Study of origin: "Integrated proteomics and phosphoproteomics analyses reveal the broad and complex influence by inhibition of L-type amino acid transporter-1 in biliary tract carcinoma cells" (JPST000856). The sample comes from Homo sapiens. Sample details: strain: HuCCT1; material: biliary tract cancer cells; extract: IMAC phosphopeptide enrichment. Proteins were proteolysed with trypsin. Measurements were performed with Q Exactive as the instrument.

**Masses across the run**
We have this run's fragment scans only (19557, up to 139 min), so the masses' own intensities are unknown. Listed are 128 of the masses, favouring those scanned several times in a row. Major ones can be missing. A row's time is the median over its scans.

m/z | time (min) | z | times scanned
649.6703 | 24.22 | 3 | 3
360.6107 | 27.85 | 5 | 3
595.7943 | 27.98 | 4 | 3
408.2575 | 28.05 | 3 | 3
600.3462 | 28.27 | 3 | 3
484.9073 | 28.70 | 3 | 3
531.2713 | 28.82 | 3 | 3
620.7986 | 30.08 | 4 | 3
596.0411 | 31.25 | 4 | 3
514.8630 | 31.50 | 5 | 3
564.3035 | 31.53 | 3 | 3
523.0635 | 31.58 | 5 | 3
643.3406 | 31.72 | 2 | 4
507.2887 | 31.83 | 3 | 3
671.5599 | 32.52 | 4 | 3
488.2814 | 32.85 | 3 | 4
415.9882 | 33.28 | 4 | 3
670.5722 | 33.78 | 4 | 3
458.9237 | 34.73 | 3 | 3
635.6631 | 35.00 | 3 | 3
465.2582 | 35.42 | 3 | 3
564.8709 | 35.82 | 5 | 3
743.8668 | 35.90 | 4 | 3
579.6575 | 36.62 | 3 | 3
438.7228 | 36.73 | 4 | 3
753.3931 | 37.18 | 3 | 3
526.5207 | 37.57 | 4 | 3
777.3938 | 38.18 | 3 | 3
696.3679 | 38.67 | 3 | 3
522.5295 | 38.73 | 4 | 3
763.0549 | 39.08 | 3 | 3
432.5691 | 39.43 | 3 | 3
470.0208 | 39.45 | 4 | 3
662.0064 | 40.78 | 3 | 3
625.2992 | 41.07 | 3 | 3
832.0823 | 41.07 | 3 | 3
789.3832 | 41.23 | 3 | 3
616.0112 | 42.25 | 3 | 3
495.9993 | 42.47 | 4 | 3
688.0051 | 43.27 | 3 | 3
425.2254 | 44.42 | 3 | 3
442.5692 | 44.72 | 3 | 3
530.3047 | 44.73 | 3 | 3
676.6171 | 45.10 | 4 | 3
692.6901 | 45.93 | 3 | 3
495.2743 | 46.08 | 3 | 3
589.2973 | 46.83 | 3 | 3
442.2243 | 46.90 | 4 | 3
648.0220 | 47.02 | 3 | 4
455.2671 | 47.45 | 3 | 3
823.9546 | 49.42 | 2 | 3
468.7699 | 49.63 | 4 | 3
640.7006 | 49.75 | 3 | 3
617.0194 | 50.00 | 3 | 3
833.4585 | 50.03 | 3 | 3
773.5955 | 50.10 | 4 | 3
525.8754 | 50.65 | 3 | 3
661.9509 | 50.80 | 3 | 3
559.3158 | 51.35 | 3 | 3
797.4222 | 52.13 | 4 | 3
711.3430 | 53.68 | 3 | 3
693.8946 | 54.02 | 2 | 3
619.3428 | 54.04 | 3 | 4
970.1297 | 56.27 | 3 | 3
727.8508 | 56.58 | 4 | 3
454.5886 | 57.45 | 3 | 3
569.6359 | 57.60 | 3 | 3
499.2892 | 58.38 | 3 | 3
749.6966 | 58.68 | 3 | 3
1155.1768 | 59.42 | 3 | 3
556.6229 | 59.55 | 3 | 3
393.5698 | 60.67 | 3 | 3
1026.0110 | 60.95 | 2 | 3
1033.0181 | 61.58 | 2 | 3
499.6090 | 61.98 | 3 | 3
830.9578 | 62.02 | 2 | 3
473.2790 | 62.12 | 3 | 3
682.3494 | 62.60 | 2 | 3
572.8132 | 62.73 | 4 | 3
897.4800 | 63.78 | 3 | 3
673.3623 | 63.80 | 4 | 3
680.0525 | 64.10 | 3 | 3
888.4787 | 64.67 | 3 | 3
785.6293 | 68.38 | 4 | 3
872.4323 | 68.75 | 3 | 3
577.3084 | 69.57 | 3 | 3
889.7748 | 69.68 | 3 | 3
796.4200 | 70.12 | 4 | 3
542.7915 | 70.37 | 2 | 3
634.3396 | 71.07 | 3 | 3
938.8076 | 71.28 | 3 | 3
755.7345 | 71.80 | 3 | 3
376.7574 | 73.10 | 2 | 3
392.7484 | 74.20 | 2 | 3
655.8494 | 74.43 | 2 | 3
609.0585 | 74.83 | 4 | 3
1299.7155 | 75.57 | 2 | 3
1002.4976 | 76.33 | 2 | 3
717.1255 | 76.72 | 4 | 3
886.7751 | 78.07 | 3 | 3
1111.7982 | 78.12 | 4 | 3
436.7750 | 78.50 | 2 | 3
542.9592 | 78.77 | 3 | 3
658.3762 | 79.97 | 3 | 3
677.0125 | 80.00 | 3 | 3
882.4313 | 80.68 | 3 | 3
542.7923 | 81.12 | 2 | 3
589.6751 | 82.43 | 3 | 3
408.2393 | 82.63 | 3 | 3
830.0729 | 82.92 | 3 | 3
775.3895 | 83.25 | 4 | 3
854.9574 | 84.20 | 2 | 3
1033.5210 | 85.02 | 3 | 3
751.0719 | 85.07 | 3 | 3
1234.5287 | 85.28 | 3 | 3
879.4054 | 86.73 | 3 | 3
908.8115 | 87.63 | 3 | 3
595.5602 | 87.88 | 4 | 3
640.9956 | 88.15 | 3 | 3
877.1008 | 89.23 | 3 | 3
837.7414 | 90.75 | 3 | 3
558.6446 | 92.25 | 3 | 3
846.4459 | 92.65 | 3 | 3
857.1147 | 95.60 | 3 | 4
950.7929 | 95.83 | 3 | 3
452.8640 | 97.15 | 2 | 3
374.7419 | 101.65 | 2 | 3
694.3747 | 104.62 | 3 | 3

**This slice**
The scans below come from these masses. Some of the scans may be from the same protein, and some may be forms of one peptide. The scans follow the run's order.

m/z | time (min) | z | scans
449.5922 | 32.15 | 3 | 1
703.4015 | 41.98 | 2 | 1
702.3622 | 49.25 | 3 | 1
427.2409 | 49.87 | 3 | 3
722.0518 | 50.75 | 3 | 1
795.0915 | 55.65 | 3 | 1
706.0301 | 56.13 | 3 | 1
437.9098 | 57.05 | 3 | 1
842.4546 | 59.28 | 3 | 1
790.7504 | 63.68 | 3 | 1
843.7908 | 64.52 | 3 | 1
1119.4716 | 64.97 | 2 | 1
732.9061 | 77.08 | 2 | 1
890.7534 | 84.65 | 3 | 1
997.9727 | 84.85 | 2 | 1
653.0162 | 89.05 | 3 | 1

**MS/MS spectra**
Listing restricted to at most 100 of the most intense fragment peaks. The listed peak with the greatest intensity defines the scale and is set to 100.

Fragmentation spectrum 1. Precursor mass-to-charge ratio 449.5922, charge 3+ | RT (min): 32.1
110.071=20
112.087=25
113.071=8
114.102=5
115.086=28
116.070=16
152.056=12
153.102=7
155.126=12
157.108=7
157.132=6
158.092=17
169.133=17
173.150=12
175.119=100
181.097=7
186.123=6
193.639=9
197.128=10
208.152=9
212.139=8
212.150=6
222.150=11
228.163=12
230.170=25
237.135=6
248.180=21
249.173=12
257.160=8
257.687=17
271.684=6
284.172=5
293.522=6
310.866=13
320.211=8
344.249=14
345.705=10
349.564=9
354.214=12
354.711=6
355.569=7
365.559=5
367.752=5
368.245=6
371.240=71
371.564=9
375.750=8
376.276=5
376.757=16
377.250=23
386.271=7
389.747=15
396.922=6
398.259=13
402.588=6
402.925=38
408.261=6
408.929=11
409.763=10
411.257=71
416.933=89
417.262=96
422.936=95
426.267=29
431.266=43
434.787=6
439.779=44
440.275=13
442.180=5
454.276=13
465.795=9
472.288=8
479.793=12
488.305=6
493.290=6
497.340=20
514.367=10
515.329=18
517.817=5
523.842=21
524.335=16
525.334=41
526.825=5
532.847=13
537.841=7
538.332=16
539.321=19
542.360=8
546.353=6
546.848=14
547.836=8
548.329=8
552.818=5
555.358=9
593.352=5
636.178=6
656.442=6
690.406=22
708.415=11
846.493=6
Proposed sequence: (tmt)-RGVPRT(ph)PVR
Match probability: 0.99
Other contenders: -
Source protein: Treslin (TICRR, Q7Z2Z1)
Marked peaks: 112.09 [imm R-NH3] | 157.11 [y1-H2O+] | 158.09 [y1-NH3+] | 175.12 [y1+] | 186.12 [y3++] | 193.64 [b1++] | 222.15 [b2++] | 230.17 [whole tag] | 257.16 [y2-NH3+] | 271.68 [b3++] | 320.21 [b4++] | 354.21 [y3-NH3+] | 371.24 [y3+] | 386.27 [b1+] | 389.75 [b5-NH3++] | 398.26 [b5++] | 416.93 [prec-H3PO4+++] | 426.27 [b2-NH3+] | 439.78 [b6-H3PO4++] | 454.28 [y4-H3PO4+] | 488.31 [b7-H3PO4++] | 514.37 [a3+] | 525.33 [b3-NH3+] | 537.84 [b8-H3PO4++] | 542.36 [b3+]

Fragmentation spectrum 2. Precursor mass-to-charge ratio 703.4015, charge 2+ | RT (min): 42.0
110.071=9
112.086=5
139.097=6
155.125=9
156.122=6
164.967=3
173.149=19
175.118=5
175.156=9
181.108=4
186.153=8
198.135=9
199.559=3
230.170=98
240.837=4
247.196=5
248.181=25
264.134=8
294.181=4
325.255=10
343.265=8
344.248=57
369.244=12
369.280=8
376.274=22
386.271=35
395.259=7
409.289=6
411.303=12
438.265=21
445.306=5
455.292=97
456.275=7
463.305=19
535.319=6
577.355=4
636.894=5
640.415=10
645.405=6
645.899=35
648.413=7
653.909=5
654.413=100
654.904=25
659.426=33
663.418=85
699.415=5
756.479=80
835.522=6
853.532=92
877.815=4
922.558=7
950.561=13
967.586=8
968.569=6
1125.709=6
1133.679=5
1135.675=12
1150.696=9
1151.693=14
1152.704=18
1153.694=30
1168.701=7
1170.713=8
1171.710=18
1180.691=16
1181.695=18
Proposed sequence: (tmt)-RS(ph)PPPVSK(tmt)
Match probability: 0.99
Other contenders: -
Source protein: Serine/arginine-rich splicing factor 2 (SRSF2, Q01130)
Marked peaks: 112.09 [imm R-NH3] | 230.17 [whole tag] | 294.18 [internal-PPV] | 376.27 [y1+] | 386.27 [b1+] | 455.29 [b2-H3PO4+] | 463.31 [y2+] | 654.41 [prec-H3PO4++] | 659.43 [y4+] | 756.48 [y5+] | 835.52 [y6-H2O+] | 853.53 [y6+] | 922.56 [y7-H3PO4+]

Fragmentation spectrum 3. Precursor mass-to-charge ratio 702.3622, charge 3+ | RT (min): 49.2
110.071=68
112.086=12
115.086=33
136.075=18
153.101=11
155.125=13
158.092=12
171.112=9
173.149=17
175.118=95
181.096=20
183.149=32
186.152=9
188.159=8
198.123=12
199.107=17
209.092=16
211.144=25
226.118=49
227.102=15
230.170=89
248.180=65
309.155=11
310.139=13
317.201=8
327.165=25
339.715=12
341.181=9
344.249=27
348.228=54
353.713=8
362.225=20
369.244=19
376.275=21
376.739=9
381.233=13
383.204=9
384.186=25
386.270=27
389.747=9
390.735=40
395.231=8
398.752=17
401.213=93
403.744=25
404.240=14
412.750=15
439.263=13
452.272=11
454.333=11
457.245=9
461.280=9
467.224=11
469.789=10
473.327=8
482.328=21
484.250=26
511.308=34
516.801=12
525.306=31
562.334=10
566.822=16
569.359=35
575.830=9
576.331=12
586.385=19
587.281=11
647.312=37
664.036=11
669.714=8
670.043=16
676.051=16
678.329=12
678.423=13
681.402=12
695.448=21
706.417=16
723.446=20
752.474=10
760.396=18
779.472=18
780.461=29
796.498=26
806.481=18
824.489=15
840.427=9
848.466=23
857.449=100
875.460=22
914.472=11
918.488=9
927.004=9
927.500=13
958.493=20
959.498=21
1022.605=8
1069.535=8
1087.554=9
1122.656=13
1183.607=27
Proposed sequence: (tmt)-RISHTPQTPLYT(ph)PER
Match probability: 0.99
Other contenders: -
Source protein: Treslin (TICRR, Q7Z2Z1)
Marked peaks: 110.07 [imm H] | 112.09 [imm R-NH3] | 136.08 [imm Y] | 158.09 [y1-NH3+] | 171.11 [internal-TP-CO] | 175.12 [y1+] | 181.10 [internal-TP-H2O] | 183.15 [internal-PL-CO] | 198.12 [internal-PQ-CO] | 199.11 [internal-TP] | 209.09 [internal-PE-H2O] | 211.14 [internal-PL] | 226.12 [internal-PQ] | 227.10 [internal-PE] | 230.17 [whole tag] | 309.16 [internal-TPQ-H2O] | 327.17 [internal-TPQ] | 353.71 [b4-NH3++] | 362.23 [b4++] | 383.20 [y3-H2O+] | 384.19 [y3-NH3+] | 386.27 [b1+] | 401.21 [y3+] | 403.74 [b5-H2O++] | 404.24 [b5-NH3++] | 412.75 [b5++] | 452.27 [b6-H2O++] | 461.28 [b6++] | 482.33 [b2-NH3+] | 484.25 [y4-H3PO4+] | 525.31 [b7++] | 566.82 [b8-H2O++] | 569.36 [b3-NH3+] | 575.83 [b8++] | 576.33 [b8++ iso1] | 586.39 [b3+] | 647.31 [y5-H3PO4+] | 695.45 [a4+] | 706.42 [b4-NH3+] | 723.45 [b4+] | 760.40 [y6-H3PO4+] | 796.50 [a5+] | 806.48 [b5-H2O+] | 824.49 [b5+] | 857.45 [y7-H3PO4+] | 958.49 [y8-H3PO4+] | 959.50 [y8-H3PO4+ iso1] | 1183.61 [y10-H3PO4+]

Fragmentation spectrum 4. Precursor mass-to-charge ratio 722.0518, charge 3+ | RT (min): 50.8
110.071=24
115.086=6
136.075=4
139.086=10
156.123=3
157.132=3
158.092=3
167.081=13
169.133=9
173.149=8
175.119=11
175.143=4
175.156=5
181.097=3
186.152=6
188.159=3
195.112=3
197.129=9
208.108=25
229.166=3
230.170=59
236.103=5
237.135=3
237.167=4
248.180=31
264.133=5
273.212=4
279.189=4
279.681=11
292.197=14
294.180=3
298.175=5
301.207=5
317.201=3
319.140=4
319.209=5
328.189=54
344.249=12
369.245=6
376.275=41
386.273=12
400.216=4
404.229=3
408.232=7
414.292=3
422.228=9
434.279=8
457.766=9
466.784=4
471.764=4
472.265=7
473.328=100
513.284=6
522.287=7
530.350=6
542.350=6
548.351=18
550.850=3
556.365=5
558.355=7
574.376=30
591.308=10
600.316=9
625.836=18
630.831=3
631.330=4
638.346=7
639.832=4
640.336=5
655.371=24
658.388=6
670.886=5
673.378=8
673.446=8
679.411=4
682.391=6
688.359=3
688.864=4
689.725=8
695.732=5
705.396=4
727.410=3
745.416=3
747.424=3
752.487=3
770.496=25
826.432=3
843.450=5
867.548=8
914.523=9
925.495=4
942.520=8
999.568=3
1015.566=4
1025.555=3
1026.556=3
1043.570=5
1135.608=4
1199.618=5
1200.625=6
Proposed sequence: (tmt)-RPGN(deam)S(ph)TVTSSPPVTPK(tmt)
Match probability: 0.85
Other contenders: -
Source protein: Treslin (TICRR, Q7Z2Z1)
Marked peaks: 230.17 [whole tag] | 237.17 [y2++] | 294.18 [internal-PPV] | 298.18 [internal-PVT] | 328.19 [b4++] | 376.28 [y1+] | 386.27 [b1+] | 434.28 [y6++] | 473.33 [y2+] | 513.28 [b8-H3PO4++] | 556.37 [y3-H2O+] | 574.38 [y3+] | 600.32 [b10-H3PO4++] | 638.35 [b4-NH3+] | 655.37 [b4+] | 673.45 [y4+] | 752.49 [y5-H2O+] | 770.50 [y5+] | 867.55 [y6+] | 1025.56 [b8-H3PO4+] | 1026.56 [b8-H3PO4+ iso1] | 1199.62 [b10-H3PO4+] | 1200.63 [b10-H3PO4+ iso1]

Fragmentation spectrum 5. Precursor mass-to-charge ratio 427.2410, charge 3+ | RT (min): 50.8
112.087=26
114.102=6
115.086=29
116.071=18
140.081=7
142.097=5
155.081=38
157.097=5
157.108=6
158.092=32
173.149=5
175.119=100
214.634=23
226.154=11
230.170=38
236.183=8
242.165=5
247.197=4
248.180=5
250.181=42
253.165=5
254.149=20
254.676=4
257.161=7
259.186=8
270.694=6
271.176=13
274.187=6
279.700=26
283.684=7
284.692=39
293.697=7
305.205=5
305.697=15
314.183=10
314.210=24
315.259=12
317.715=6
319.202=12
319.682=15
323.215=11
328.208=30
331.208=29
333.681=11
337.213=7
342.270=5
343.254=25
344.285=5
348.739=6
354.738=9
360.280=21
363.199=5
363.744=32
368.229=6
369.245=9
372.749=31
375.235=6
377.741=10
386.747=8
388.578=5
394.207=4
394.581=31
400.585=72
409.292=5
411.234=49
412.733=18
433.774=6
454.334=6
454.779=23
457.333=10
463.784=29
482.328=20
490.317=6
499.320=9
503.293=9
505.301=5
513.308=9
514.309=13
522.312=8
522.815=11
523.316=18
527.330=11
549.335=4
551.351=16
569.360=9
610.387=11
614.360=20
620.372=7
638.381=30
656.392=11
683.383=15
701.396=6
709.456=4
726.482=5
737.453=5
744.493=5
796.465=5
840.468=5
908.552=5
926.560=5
Proposed sequence: (tmt)-LRS(ph)SVPGVR
Match probability: 0.95
Other contenders: -
Source protein: Vimentin (VIM, P08670)
Marked peaks: 112.09 [imm R-NH3] | 157.11 [y1-H2O+] | 158.09 [y1-NH3+] | 175.12 [y1+] | 214.63 [y4++] | 230.17 [whole tag] | 250.18 [b2++] | 254.15 [internal-VPG] | 257.16 [y2-NH3+] | 274.19 [y2+] | 284.69 [b3-H3PO4++] | 314.18 [y3-NH3+] | 315.26 [a1+] | 328.21 [b4-H3PO4++] | 331.21 [y3+] | 333.68 [b3++] | 343.25 [b1+] | 377.74 [b5-H3PO4++] | 394.58 [prec-H3PO4+++] | 411.23 [y4-NH3+] | 454.78 [b7-H3PO4++] | 482.33 [b2-NH3+] | 527.33 [y5+] | 614.36 [y6+] | 683.38 [y7-H3PO4+] | 908.55 [b7-H3PO4+]

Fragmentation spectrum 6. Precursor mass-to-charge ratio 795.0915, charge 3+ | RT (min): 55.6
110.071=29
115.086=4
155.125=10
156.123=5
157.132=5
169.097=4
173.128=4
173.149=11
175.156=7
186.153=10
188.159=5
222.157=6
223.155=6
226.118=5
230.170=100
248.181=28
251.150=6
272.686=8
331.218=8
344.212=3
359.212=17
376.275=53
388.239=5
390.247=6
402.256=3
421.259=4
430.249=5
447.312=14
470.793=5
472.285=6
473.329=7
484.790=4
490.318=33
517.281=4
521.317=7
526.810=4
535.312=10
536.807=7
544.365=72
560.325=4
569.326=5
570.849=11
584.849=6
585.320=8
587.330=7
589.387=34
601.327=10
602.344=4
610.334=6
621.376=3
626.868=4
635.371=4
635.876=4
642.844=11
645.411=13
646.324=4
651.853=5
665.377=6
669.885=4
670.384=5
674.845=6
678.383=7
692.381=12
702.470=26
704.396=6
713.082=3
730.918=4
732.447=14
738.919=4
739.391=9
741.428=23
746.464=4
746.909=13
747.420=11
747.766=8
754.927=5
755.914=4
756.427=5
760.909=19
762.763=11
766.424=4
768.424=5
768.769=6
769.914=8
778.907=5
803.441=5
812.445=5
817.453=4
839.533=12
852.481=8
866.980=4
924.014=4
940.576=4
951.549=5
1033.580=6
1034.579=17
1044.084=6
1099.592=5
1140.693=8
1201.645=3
Proposed sequence: (tmt)-ESRPGLVTVTS(ph)SQSTPAK(tmt)
Match probability: 0.65
Other contenders: (tmt)-ESRPGLVTVT(ph)SSQSTPAK(tmt) (prob. 0.20); (tmt)-ESRPGLVTVTSS(ph)QSTPAK(tmt) (prob. 0.15)
Source protein: Denticleless protein homolog (DTL, Q9NZJ0)
Marked peaks (best match): 230.17 [whole tag] | 272.69 [y3++] | 331.22 [a1+] | 359.21 [b1+] | 376.28 [y1+] | 447.31 [y2+] | 484.79 [b7++] | 535.31 [b8++] | 544.37 [y3+] | 584.85 [b9++] | 585.32 [b3-NH3+] | 602.34 [b3+] | 635.37 [b10++] | 635.88 [b10++ iso1] | 645.41 [y4+] | 669.89 [b11-H3PO4++] | 670.38 [b11-H3PO4++ iso1] | 732.45 [y5+] | 739.39 [b5-NH3+] | 852.48 [b6-NH3+] | 951.55 [b7-NH3+]

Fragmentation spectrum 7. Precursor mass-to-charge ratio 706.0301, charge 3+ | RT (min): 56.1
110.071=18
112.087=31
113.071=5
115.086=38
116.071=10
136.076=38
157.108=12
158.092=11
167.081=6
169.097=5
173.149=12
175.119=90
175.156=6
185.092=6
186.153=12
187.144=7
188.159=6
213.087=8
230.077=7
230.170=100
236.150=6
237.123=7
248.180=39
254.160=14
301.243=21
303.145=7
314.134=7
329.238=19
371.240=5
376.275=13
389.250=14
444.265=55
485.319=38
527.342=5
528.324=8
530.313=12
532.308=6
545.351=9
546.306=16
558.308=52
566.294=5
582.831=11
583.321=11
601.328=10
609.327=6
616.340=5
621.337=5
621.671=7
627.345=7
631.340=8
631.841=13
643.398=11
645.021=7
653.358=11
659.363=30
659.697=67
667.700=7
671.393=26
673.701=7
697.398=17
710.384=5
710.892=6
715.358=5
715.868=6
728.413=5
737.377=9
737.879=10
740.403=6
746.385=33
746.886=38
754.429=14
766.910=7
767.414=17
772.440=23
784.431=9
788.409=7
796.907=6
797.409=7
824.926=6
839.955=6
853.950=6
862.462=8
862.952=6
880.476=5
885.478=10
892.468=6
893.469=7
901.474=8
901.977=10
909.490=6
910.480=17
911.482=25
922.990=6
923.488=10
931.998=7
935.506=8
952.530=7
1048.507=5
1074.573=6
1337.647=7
Proposed sequence: (tmt)-VDNLTYRTS(ph)PDTLRR
Match probability: 0.80
Other contenders: (tmt)-VDNLTYRT(ph)SPDTLRR (prob. 0.20)
Source protein: Serine/arginine-rich splicing factor 2 (SRSF2, Q01130)
Marked peaks (best match): 112.09 [imm R-NH3] | 136.08 [imm Y] | 157.11 [y1-H2O+] | 158.09 [y1-NH3+] | 175.12 [y1+] | 230.17 [whole tag] | 301.24 [a1+] | 314.13 [internal-PDT] | 329.24 [b1+] | 371.24 [internal-TLR] | 444.27 [b2+] | 527.34 [y4-H2O+] | 528.32 [y4-NH3+] | 530.31 [a3+] | 545.35 [y4+] | 546.31 [b7++] | 558.31 [b3+] | 583.32 [internal-PDTLR] | 631.34 [b9-H3PO4++] | 643.40 [a4+] | 671.39 [b4+] | 737.38 [b11-H3PO4++] | 737.88 [b11-H3PO4++ iso1] | 740.40 [y6-NH3+] | 754.43 [b5-H2O+] | 772.44 [b5+] | 935.51 [b6+] | 1074.57 [b7-NH3+]

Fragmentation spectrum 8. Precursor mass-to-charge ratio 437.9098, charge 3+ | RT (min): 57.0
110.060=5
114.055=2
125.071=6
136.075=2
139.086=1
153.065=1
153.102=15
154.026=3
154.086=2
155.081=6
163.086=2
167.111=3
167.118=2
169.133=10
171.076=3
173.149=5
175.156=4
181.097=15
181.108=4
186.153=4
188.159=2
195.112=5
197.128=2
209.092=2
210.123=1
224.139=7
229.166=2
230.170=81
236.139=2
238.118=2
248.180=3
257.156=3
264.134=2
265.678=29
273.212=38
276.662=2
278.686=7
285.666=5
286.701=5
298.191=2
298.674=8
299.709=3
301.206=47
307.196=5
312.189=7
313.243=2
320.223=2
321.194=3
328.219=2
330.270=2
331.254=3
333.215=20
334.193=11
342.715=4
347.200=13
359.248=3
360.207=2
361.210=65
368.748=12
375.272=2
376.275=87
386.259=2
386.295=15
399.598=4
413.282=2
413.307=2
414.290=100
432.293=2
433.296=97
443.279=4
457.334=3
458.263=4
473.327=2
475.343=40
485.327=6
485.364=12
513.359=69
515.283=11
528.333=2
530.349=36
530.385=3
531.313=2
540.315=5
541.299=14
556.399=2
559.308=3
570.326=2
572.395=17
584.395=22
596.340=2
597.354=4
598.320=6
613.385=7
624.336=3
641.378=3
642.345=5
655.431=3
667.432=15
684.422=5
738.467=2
Proposed sequence: (tmt)-MPTT(ph)PVK(tmt)
Match probability: 0.98
Other contenders: -
Source protein: TBC1 domain family member 22A (TBC1D22A, Q8WUA7)
Marked peaks: 230.17 [whole tag] | 286.70 [y3++] | 328.22 [y4-H3PO4++] | 333.22 [a1+] | 359.25 [y1-NH3+] | 361.21 [b1+] | 376.28 [y1+] | 457.33 [y2-H2O+] | 458.26 [b2+] | 475.34 [y2+] | 531.31 [a3+] | 541.30 [b3-H2O+] | 559.31 [b3+] | 572.40 [y3+] | 642.35 [b4-H3PO4+] | 655.43 [y4-H3PO4+]

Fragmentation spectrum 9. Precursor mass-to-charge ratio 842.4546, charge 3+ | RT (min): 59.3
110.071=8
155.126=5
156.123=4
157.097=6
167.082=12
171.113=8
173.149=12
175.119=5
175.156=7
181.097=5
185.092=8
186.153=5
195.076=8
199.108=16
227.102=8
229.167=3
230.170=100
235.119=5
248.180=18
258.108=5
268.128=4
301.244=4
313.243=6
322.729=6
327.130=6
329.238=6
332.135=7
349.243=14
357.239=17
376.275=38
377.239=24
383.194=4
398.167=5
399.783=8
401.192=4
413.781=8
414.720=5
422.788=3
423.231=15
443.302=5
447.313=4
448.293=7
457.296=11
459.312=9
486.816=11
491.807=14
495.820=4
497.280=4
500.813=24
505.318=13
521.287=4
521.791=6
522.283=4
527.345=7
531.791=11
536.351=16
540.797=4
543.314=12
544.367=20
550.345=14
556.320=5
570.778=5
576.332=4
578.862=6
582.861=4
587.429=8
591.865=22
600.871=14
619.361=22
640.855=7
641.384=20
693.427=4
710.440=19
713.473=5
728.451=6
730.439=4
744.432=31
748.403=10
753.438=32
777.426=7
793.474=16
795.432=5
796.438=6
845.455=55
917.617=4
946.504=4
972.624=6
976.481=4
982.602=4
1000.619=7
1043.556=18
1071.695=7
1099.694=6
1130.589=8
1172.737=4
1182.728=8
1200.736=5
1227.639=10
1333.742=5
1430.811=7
Proposed sequence: (tmt)-K(tmt)GS(ph)LSSVTPSPTPENEK(tmt)
Match probability: 0.98
Other contenders: -
Source protein: Amyloid beta precursor protein binding family B member 2 (APBB2, Q92870)
Marked peaks: 230.17 [whole tag] | 322.73 [b2++] | 357.24 [b3-H3PO4++] | 376.28 [y1+] | 383.19 [internal-TPSP] | 413.78 [b4-H3PO4++] | 414.72 [y5-NH3++] | 423.23 [y5++] | 457.30 [b5-H3PO4++] | 497.28 [b5-H2O++] | 500.81 [b6-H3PO4++] | 505.32 [y2+] | 522.28 [y7++] | 540.80 [b6-H2O++] | 550.35 [b7-H3PO4++] | 587.43 [b1+] | 600.87 [b8-H3PO4++] | 619.36 [y3+] | 640.86 [b8-H2O++] | 713.47 [b3-H3PO4+] | 748.40 [y4+] | 845.46 [y5+] | 946.50 [y6+] | 1000.62 [b6-H3PO4+] | 1043.56 [y7+] | 1099.69 [b7-H3PO4+] | 1130.59 [y8+] | 1200.74 [b8-H3PO4+] | 1227.64 [y9+]

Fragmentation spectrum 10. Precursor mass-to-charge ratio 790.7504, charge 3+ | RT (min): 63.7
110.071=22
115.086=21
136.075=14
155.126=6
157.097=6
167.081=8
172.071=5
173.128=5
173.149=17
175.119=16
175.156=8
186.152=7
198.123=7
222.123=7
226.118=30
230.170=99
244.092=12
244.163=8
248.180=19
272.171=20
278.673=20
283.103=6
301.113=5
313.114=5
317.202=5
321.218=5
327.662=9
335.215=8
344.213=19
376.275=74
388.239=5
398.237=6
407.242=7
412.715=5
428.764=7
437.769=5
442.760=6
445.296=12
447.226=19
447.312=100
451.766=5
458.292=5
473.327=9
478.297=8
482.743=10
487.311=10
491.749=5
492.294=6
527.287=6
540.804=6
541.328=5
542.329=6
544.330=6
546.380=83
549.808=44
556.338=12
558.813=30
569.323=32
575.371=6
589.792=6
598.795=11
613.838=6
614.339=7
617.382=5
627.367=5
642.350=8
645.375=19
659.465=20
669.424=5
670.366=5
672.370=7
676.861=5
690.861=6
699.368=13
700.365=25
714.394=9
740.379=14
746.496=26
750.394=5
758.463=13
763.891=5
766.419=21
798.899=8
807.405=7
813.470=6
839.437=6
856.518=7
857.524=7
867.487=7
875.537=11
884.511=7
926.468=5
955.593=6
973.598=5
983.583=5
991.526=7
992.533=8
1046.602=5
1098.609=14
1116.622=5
Proposed sequence: (tmt)-TRS(ph)IGSAVDQGNESIVAK(tmt)
Match probability: 0.90
Other contenders: (tmt)-T(ph)RSIGSAVDQGNESIVAK(tmt) (prob. 0.10)
Source protein: Rac GTPase-activating protein 1 (RACGAP1, Q9H0H5)
Marked peaks (best match): 172.07 [internal-GN] | 230.17 [whole tag] | 244.09 [internal-DQ] | 244.16 [b2++] | 278.67 [b3-H3PO4++] | 301.11 [internal-DQG] | 327.66 [b3++] | 335.22 [b4-H3PO4++] | 376.28 [y1+] | 407.24 [b6-H3PO4++] | 412.72 [b5++] | 442.76 [b7-H3PO4++] | 447.23 [b6-H2O++] | 447.31 [y2+] | 482.74 [b7-H2O++] | 491.75 [b7++] | 492.29 [b8-H3PO4++] | 546.38 [y3+] | 549.81 [b9-H3PO4++] | 556.34 [b3-H3PO4+] | 589.79 [b9-H2O++] | 598.80 [b9++] | 613.84 [b10-H3PO4++] | 614.34 [b10-H3PO4++ iso1] | 642.35 [b11-H3PO4++] | 659.47 [y4+] | 669.42 [b4-H3PO4+] | 699.37 [b12-H3PO4++] | 746.50 [y5+] | 763.89 [b13-H3PO4++] | 813.47 [b6-H3PO4+] | 857.52 [y6-H2O+] | 875.54 [y6+] | 884.51 [b7-H3PO4+] | 983.58 [b8-H3PO4+] | 1046.60 [y8+] | 1098.61 [b9-H3PO4+]

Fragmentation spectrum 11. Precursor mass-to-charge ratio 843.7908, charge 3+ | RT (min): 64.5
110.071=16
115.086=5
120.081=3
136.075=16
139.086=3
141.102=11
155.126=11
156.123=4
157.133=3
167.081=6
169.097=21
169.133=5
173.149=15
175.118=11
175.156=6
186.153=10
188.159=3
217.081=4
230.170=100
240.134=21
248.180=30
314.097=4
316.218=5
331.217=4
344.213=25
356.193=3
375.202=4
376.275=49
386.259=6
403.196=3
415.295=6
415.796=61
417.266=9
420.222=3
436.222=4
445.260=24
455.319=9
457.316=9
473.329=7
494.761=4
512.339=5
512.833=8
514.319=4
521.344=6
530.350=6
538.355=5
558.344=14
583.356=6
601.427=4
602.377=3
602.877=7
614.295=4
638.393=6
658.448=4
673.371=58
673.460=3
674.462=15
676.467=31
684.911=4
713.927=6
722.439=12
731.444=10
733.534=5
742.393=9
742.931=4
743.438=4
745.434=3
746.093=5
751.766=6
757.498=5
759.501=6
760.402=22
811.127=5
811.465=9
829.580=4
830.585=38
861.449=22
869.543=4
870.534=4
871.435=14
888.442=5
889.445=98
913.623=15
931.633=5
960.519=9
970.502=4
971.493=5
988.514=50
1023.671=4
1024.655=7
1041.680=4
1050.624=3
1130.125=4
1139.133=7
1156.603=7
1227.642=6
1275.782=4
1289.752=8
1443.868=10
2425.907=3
Proposed sequence: (tmt)-NTLDSEVPAAYQT(ph)PK(tmt)K(tmt)
Match probability: 0.99
Other contenders: -
Source protein: Treslin (TICRR, Q7Z2Z1)
Marked peaks: 136.08 [imm Y] | 141.10 [internal-PA-CO] | 169.10 [internal-PA] | 217.08 [internal-SE] | 230.17 [whole tag] | 240.13 [internal-PAA] | 316.22 [a1+] | 344.21 [b1+] | 376.28 [y1+] | 403.20 [internal-PAAY] | 415.80 [y3++] | 417.27 [a2+] | 445.26 [b2+] | 455.32 [internal-PK(tmt)] | 457.32 [y4-H3PO4++] | 521.34 [y5-H3PO4++] | 530.35 [a3+] | 558.34 [b3+] | 602.88 [y6-H3PO4++] | 638.39 [y7-H3PO4++] | 673.37 [b4+] | 722.44 [y9-H3PO4++] | 733.53 [y2+] | 742.39 [b5-H2O+] | 760.40 [b5+] | 811.13 [prec-H3PO4+++] | 811.47 [prec-H3PO4+++ iso1] | 830.59 [y3+] | 861.45 [a6+] | 871.44 [b6-H2O+] | 889.45 [b6+] | 913.62 [y4-H3PO4+] | 960.52 [a7+] | 970.50 [b7-H2O+] | 971.49 [b7-NH3+] | 988.51 [b7+] | 1041.68 [y5-H3PO4+] | 1156.60 [b9+] | 1227.64 [b10+] | 1275.78 [y7-H3PO4+] | 1443.87 [y9-H3PO4+]

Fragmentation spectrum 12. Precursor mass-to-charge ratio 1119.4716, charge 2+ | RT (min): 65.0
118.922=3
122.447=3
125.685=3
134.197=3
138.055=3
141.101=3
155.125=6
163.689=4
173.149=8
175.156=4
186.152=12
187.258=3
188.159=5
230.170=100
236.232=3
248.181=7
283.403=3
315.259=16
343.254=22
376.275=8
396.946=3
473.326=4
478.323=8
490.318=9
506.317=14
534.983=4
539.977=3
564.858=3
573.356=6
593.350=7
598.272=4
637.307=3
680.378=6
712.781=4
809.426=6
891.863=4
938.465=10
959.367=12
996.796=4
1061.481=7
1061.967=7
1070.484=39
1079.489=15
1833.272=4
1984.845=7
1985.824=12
Proposed sequence: unassigned

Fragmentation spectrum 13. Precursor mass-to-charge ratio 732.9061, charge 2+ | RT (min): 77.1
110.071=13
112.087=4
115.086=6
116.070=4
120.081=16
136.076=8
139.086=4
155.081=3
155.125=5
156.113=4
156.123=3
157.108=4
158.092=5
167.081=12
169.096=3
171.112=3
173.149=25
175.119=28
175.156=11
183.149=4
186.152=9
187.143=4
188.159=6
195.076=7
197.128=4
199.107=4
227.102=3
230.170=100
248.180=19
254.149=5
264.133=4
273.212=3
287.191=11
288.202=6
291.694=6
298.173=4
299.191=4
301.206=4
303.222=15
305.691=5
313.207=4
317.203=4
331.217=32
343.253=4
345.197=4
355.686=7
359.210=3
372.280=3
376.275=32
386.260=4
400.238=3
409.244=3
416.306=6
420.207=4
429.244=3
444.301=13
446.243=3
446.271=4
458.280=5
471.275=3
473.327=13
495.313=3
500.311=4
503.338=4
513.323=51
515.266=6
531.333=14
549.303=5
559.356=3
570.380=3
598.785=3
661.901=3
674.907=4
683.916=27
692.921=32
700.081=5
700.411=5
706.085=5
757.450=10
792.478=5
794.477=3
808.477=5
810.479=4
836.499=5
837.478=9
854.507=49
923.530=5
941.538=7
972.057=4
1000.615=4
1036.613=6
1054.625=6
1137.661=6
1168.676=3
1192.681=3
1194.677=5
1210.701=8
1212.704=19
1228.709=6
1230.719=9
Proposed sequence: (tmt)-TIS(ph)PPTLGTLR
Match probability: 0.99
Other contenders: -
Source protein: Exonuclease 1 (EXO1, Q9UQ84)
Marked peaks: 112.09 [imm R-NH3] | 157.11 [y1-H2O+] | 158.09 [y1-NH3+] | 175.12 [y1+] | 230.17 [whole tag] | 288.20 [y2+] | 303.22 [a1+] | 331.22 [b1+] | 409.24 [internal-PPTL] | 416.31 [a2+] | 429.24 [y4-NH3+] | 444.30 [b2+] | 446.27 [y4+] | 513.32 [b3-H3PO4+] | 559.36 [y5+] | 683.92 [prec-H3PO4++] | 757.45 [y7+] | 808.48 [b6-H3PO4+] | 836.50 [y8-H2O+] | 837.48 [y8-NH3+] | 854.51 [y8+] | 923.53 [y9-H3PO4+] | 1036.61 [y10-H3PO4+]

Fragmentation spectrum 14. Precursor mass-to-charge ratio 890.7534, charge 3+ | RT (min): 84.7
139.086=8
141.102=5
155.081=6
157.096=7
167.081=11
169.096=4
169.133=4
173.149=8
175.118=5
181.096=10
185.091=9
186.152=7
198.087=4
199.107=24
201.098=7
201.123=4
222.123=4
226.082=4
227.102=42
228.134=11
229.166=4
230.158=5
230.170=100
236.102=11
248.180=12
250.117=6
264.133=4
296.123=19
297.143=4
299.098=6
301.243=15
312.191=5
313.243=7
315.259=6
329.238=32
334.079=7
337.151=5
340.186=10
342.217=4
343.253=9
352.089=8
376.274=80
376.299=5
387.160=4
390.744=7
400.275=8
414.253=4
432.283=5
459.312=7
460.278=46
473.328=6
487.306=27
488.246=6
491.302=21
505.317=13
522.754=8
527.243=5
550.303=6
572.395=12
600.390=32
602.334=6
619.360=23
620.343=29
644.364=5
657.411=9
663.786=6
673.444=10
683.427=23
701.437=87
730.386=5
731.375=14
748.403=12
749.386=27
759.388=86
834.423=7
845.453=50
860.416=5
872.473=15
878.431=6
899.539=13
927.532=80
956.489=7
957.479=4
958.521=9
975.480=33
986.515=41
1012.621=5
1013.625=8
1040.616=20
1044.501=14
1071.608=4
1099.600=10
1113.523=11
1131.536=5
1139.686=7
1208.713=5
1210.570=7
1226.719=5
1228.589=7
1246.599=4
Proposed sequence: (tmt)-VMPSDLNLMADNS(ph)QPENEK(tmt)
Match probability: 0.99
Other contenders: -
Source protein: Forkhead box protein K2 (FOXK2, Q01167)
Marked peaks: 230.17 [whole tag] | 301.24 [a1+] | 329.24 [b1+] | 376.27 [y1+] | 432.28 [a2+] | 460.28 [b2+] | 487.31 [y2-H2O+] | 505.32 [y2+] | 527.24 [internal-PSDLN] | 602.33 [y3-NH3+] | 619.36 [y3+] | 644.36 [b4+] | 730.39 [y4-H2O+] | 731.38 [y4-NH3+] | 748.40 [y4+] | 759.39 [b5+] | 845.45 [y5+] | 872.47 [b6+] | 956.49 [y6-NH3+] | 958.52 [a7+] | 986.52 [b7+] | 1071.61 [a8+] | 1099.60 [b8+]

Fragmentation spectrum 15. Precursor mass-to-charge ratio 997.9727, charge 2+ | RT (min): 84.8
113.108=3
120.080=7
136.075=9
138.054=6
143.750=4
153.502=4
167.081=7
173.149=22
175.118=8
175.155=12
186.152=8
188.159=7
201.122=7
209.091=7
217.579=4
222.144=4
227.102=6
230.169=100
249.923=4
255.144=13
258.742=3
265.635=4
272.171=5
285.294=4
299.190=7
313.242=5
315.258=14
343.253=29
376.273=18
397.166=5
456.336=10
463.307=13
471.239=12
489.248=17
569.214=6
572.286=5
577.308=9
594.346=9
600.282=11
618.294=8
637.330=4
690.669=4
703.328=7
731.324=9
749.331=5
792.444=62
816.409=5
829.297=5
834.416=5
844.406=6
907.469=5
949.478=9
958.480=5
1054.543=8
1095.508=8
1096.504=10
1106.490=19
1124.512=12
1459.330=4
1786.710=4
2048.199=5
Proposed sequence: (tmt)-LLYNS(ph)PEYEASFPR
Match probability: 0.60
Other contenders: (tmt)-LLY(ph)NSPEYEASFPR (prob. 0.30)
Source protein: Treslin (TICRR, Q7Z2Z1)
Marked peaks (best match): 120.08 [imm F] | 136.08 [imm Y] | 175.12 [y1+] | 230.17 [whole tag] | 255.14 [y2-NH3+] | 272.17 [y2+] | 315.26 [a1+] | 343.25 [b1+] | 456.34 [b2+] | 489.25 [y4-NH3+] | 577.31 [y5+] | 1095.51 [y9+] | 1096.50 [y9+ iso1]

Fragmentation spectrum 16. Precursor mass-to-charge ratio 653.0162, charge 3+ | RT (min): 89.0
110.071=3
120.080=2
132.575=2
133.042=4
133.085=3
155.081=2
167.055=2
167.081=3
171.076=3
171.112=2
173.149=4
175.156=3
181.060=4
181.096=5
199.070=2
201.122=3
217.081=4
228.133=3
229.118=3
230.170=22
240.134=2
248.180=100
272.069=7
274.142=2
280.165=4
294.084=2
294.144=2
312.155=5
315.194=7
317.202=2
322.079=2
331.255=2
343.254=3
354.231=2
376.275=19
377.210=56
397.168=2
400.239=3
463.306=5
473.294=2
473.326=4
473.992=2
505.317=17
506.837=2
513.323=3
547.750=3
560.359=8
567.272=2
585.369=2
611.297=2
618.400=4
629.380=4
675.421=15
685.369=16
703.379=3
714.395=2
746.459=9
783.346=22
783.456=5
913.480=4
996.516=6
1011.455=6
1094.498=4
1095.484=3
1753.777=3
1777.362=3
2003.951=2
Proposed sequence: (tmt)-ST(ph)LGDLDTVAGLEK(tmt)
Match probability: 0.85
Other contenders: (tmt)-S(ph)TLGDLDTVAGLEK(tmt) (prob. 0.15)
Source protein: Isoform 2 of Myomegalin (PDE4DIP, Q5VU43-2) (or a close relative)
Marked peaks (best match): 228.13 [internal-VAG] | 230.17 [whole tag] | 317.20 [b1+] | 376.28 [y1+] | 400.24 [b2-H3PO4+] | 505.32 [y2+] | 513.32 [b3-H3PO4+] | 611.30 [b3+] | 618.40 [y3+] | 675.42 [y4+] | 685.37 [b5-H3PO4+] | 746.46 [y5+] | 783.35 [b5+] | 913.48 [b7-H3PO4+] | 1011.46 [b7+] | 1094.50 [b8-H2O+]

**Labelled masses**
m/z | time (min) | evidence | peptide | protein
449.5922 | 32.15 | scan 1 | (tmt)-RGVPRT(ph)PVR | TICRR
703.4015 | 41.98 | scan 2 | (tmt)-RS(ph)PPPVSK(tmt) | SRSF2
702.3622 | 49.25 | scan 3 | (tmt)-RISHTPQTPLYT(ph)PER | TICRR
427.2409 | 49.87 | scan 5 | (tmt)-LRS(ph)SVPGVR | VIM
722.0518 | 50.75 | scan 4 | (tmt)-RPGN(deam)S(ph)TVTSSPPVTPK(tmt) | TICRR
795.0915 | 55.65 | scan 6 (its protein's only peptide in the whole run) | (tmt)-ESRPGLVTVTS(ph)SQSTPAK(tmt) (site uncertain) | DTL (rests on one peptide)
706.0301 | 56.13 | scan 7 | (tmt)-VDNLTYRTS(ph)PDTLRR (site uncertain) | SRSF2
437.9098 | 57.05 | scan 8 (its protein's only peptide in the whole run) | (tmt)-MPTT(ph)PVK(tmt) | TBC1D22A (rests on one peptide)
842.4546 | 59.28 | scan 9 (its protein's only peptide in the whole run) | (tmt)-K(tmt)GS(ph)LSSVTPSPTPENEK(tmt) | APBB2 (rests on one peptide)
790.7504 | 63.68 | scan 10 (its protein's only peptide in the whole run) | (tmt)-TRS(ph)IGSAVDQGNESIVAK(tmt) (site uncertain) | RACGAP1 (rests on one peptide)
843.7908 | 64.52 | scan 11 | (tmt)-NTLDSEVPAAYQT(ph)PK(tmt)K(tmt) | TICRR
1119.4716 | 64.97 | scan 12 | not assigned | -
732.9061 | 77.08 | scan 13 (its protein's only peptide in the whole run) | (tmt)-TIS(ph)PPTLGTLR | EXO1 (rests on one peptide)
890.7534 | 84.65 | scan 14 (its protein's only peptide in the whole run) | (tmt)-VMPSDLNLMADNS(ph)QPENEK(tmt) | FOXK2 (rests on one peptide)
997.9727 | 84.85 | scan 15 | (tmt)-LLYNS(ph)PEYEASFPR (site uncertain) | TICRR
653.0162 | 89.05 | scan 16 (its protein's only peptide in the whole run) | (tmt)-ST(ph)LGDLDTVAGLEK(tmt) (site uncertain) | PDE4DIP (or a close relative) (rests on one peptide)

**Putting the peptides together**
- Scans 1, 3, 4, 11 and 15: 5 peptides of Treslin (TICRR, Q7Z2Z1). These scans cover residues 288-301, 561-569, 1093-1108, 1123-1137 and 1294-1309 of its 1910 residues.
- Scans 2 and 7: 2 peptides of Serine/arginine-rich splicing factor 2 (SRSF2, Q01130). These scans cover residues 18-32 and 190-197 of its 221 residues.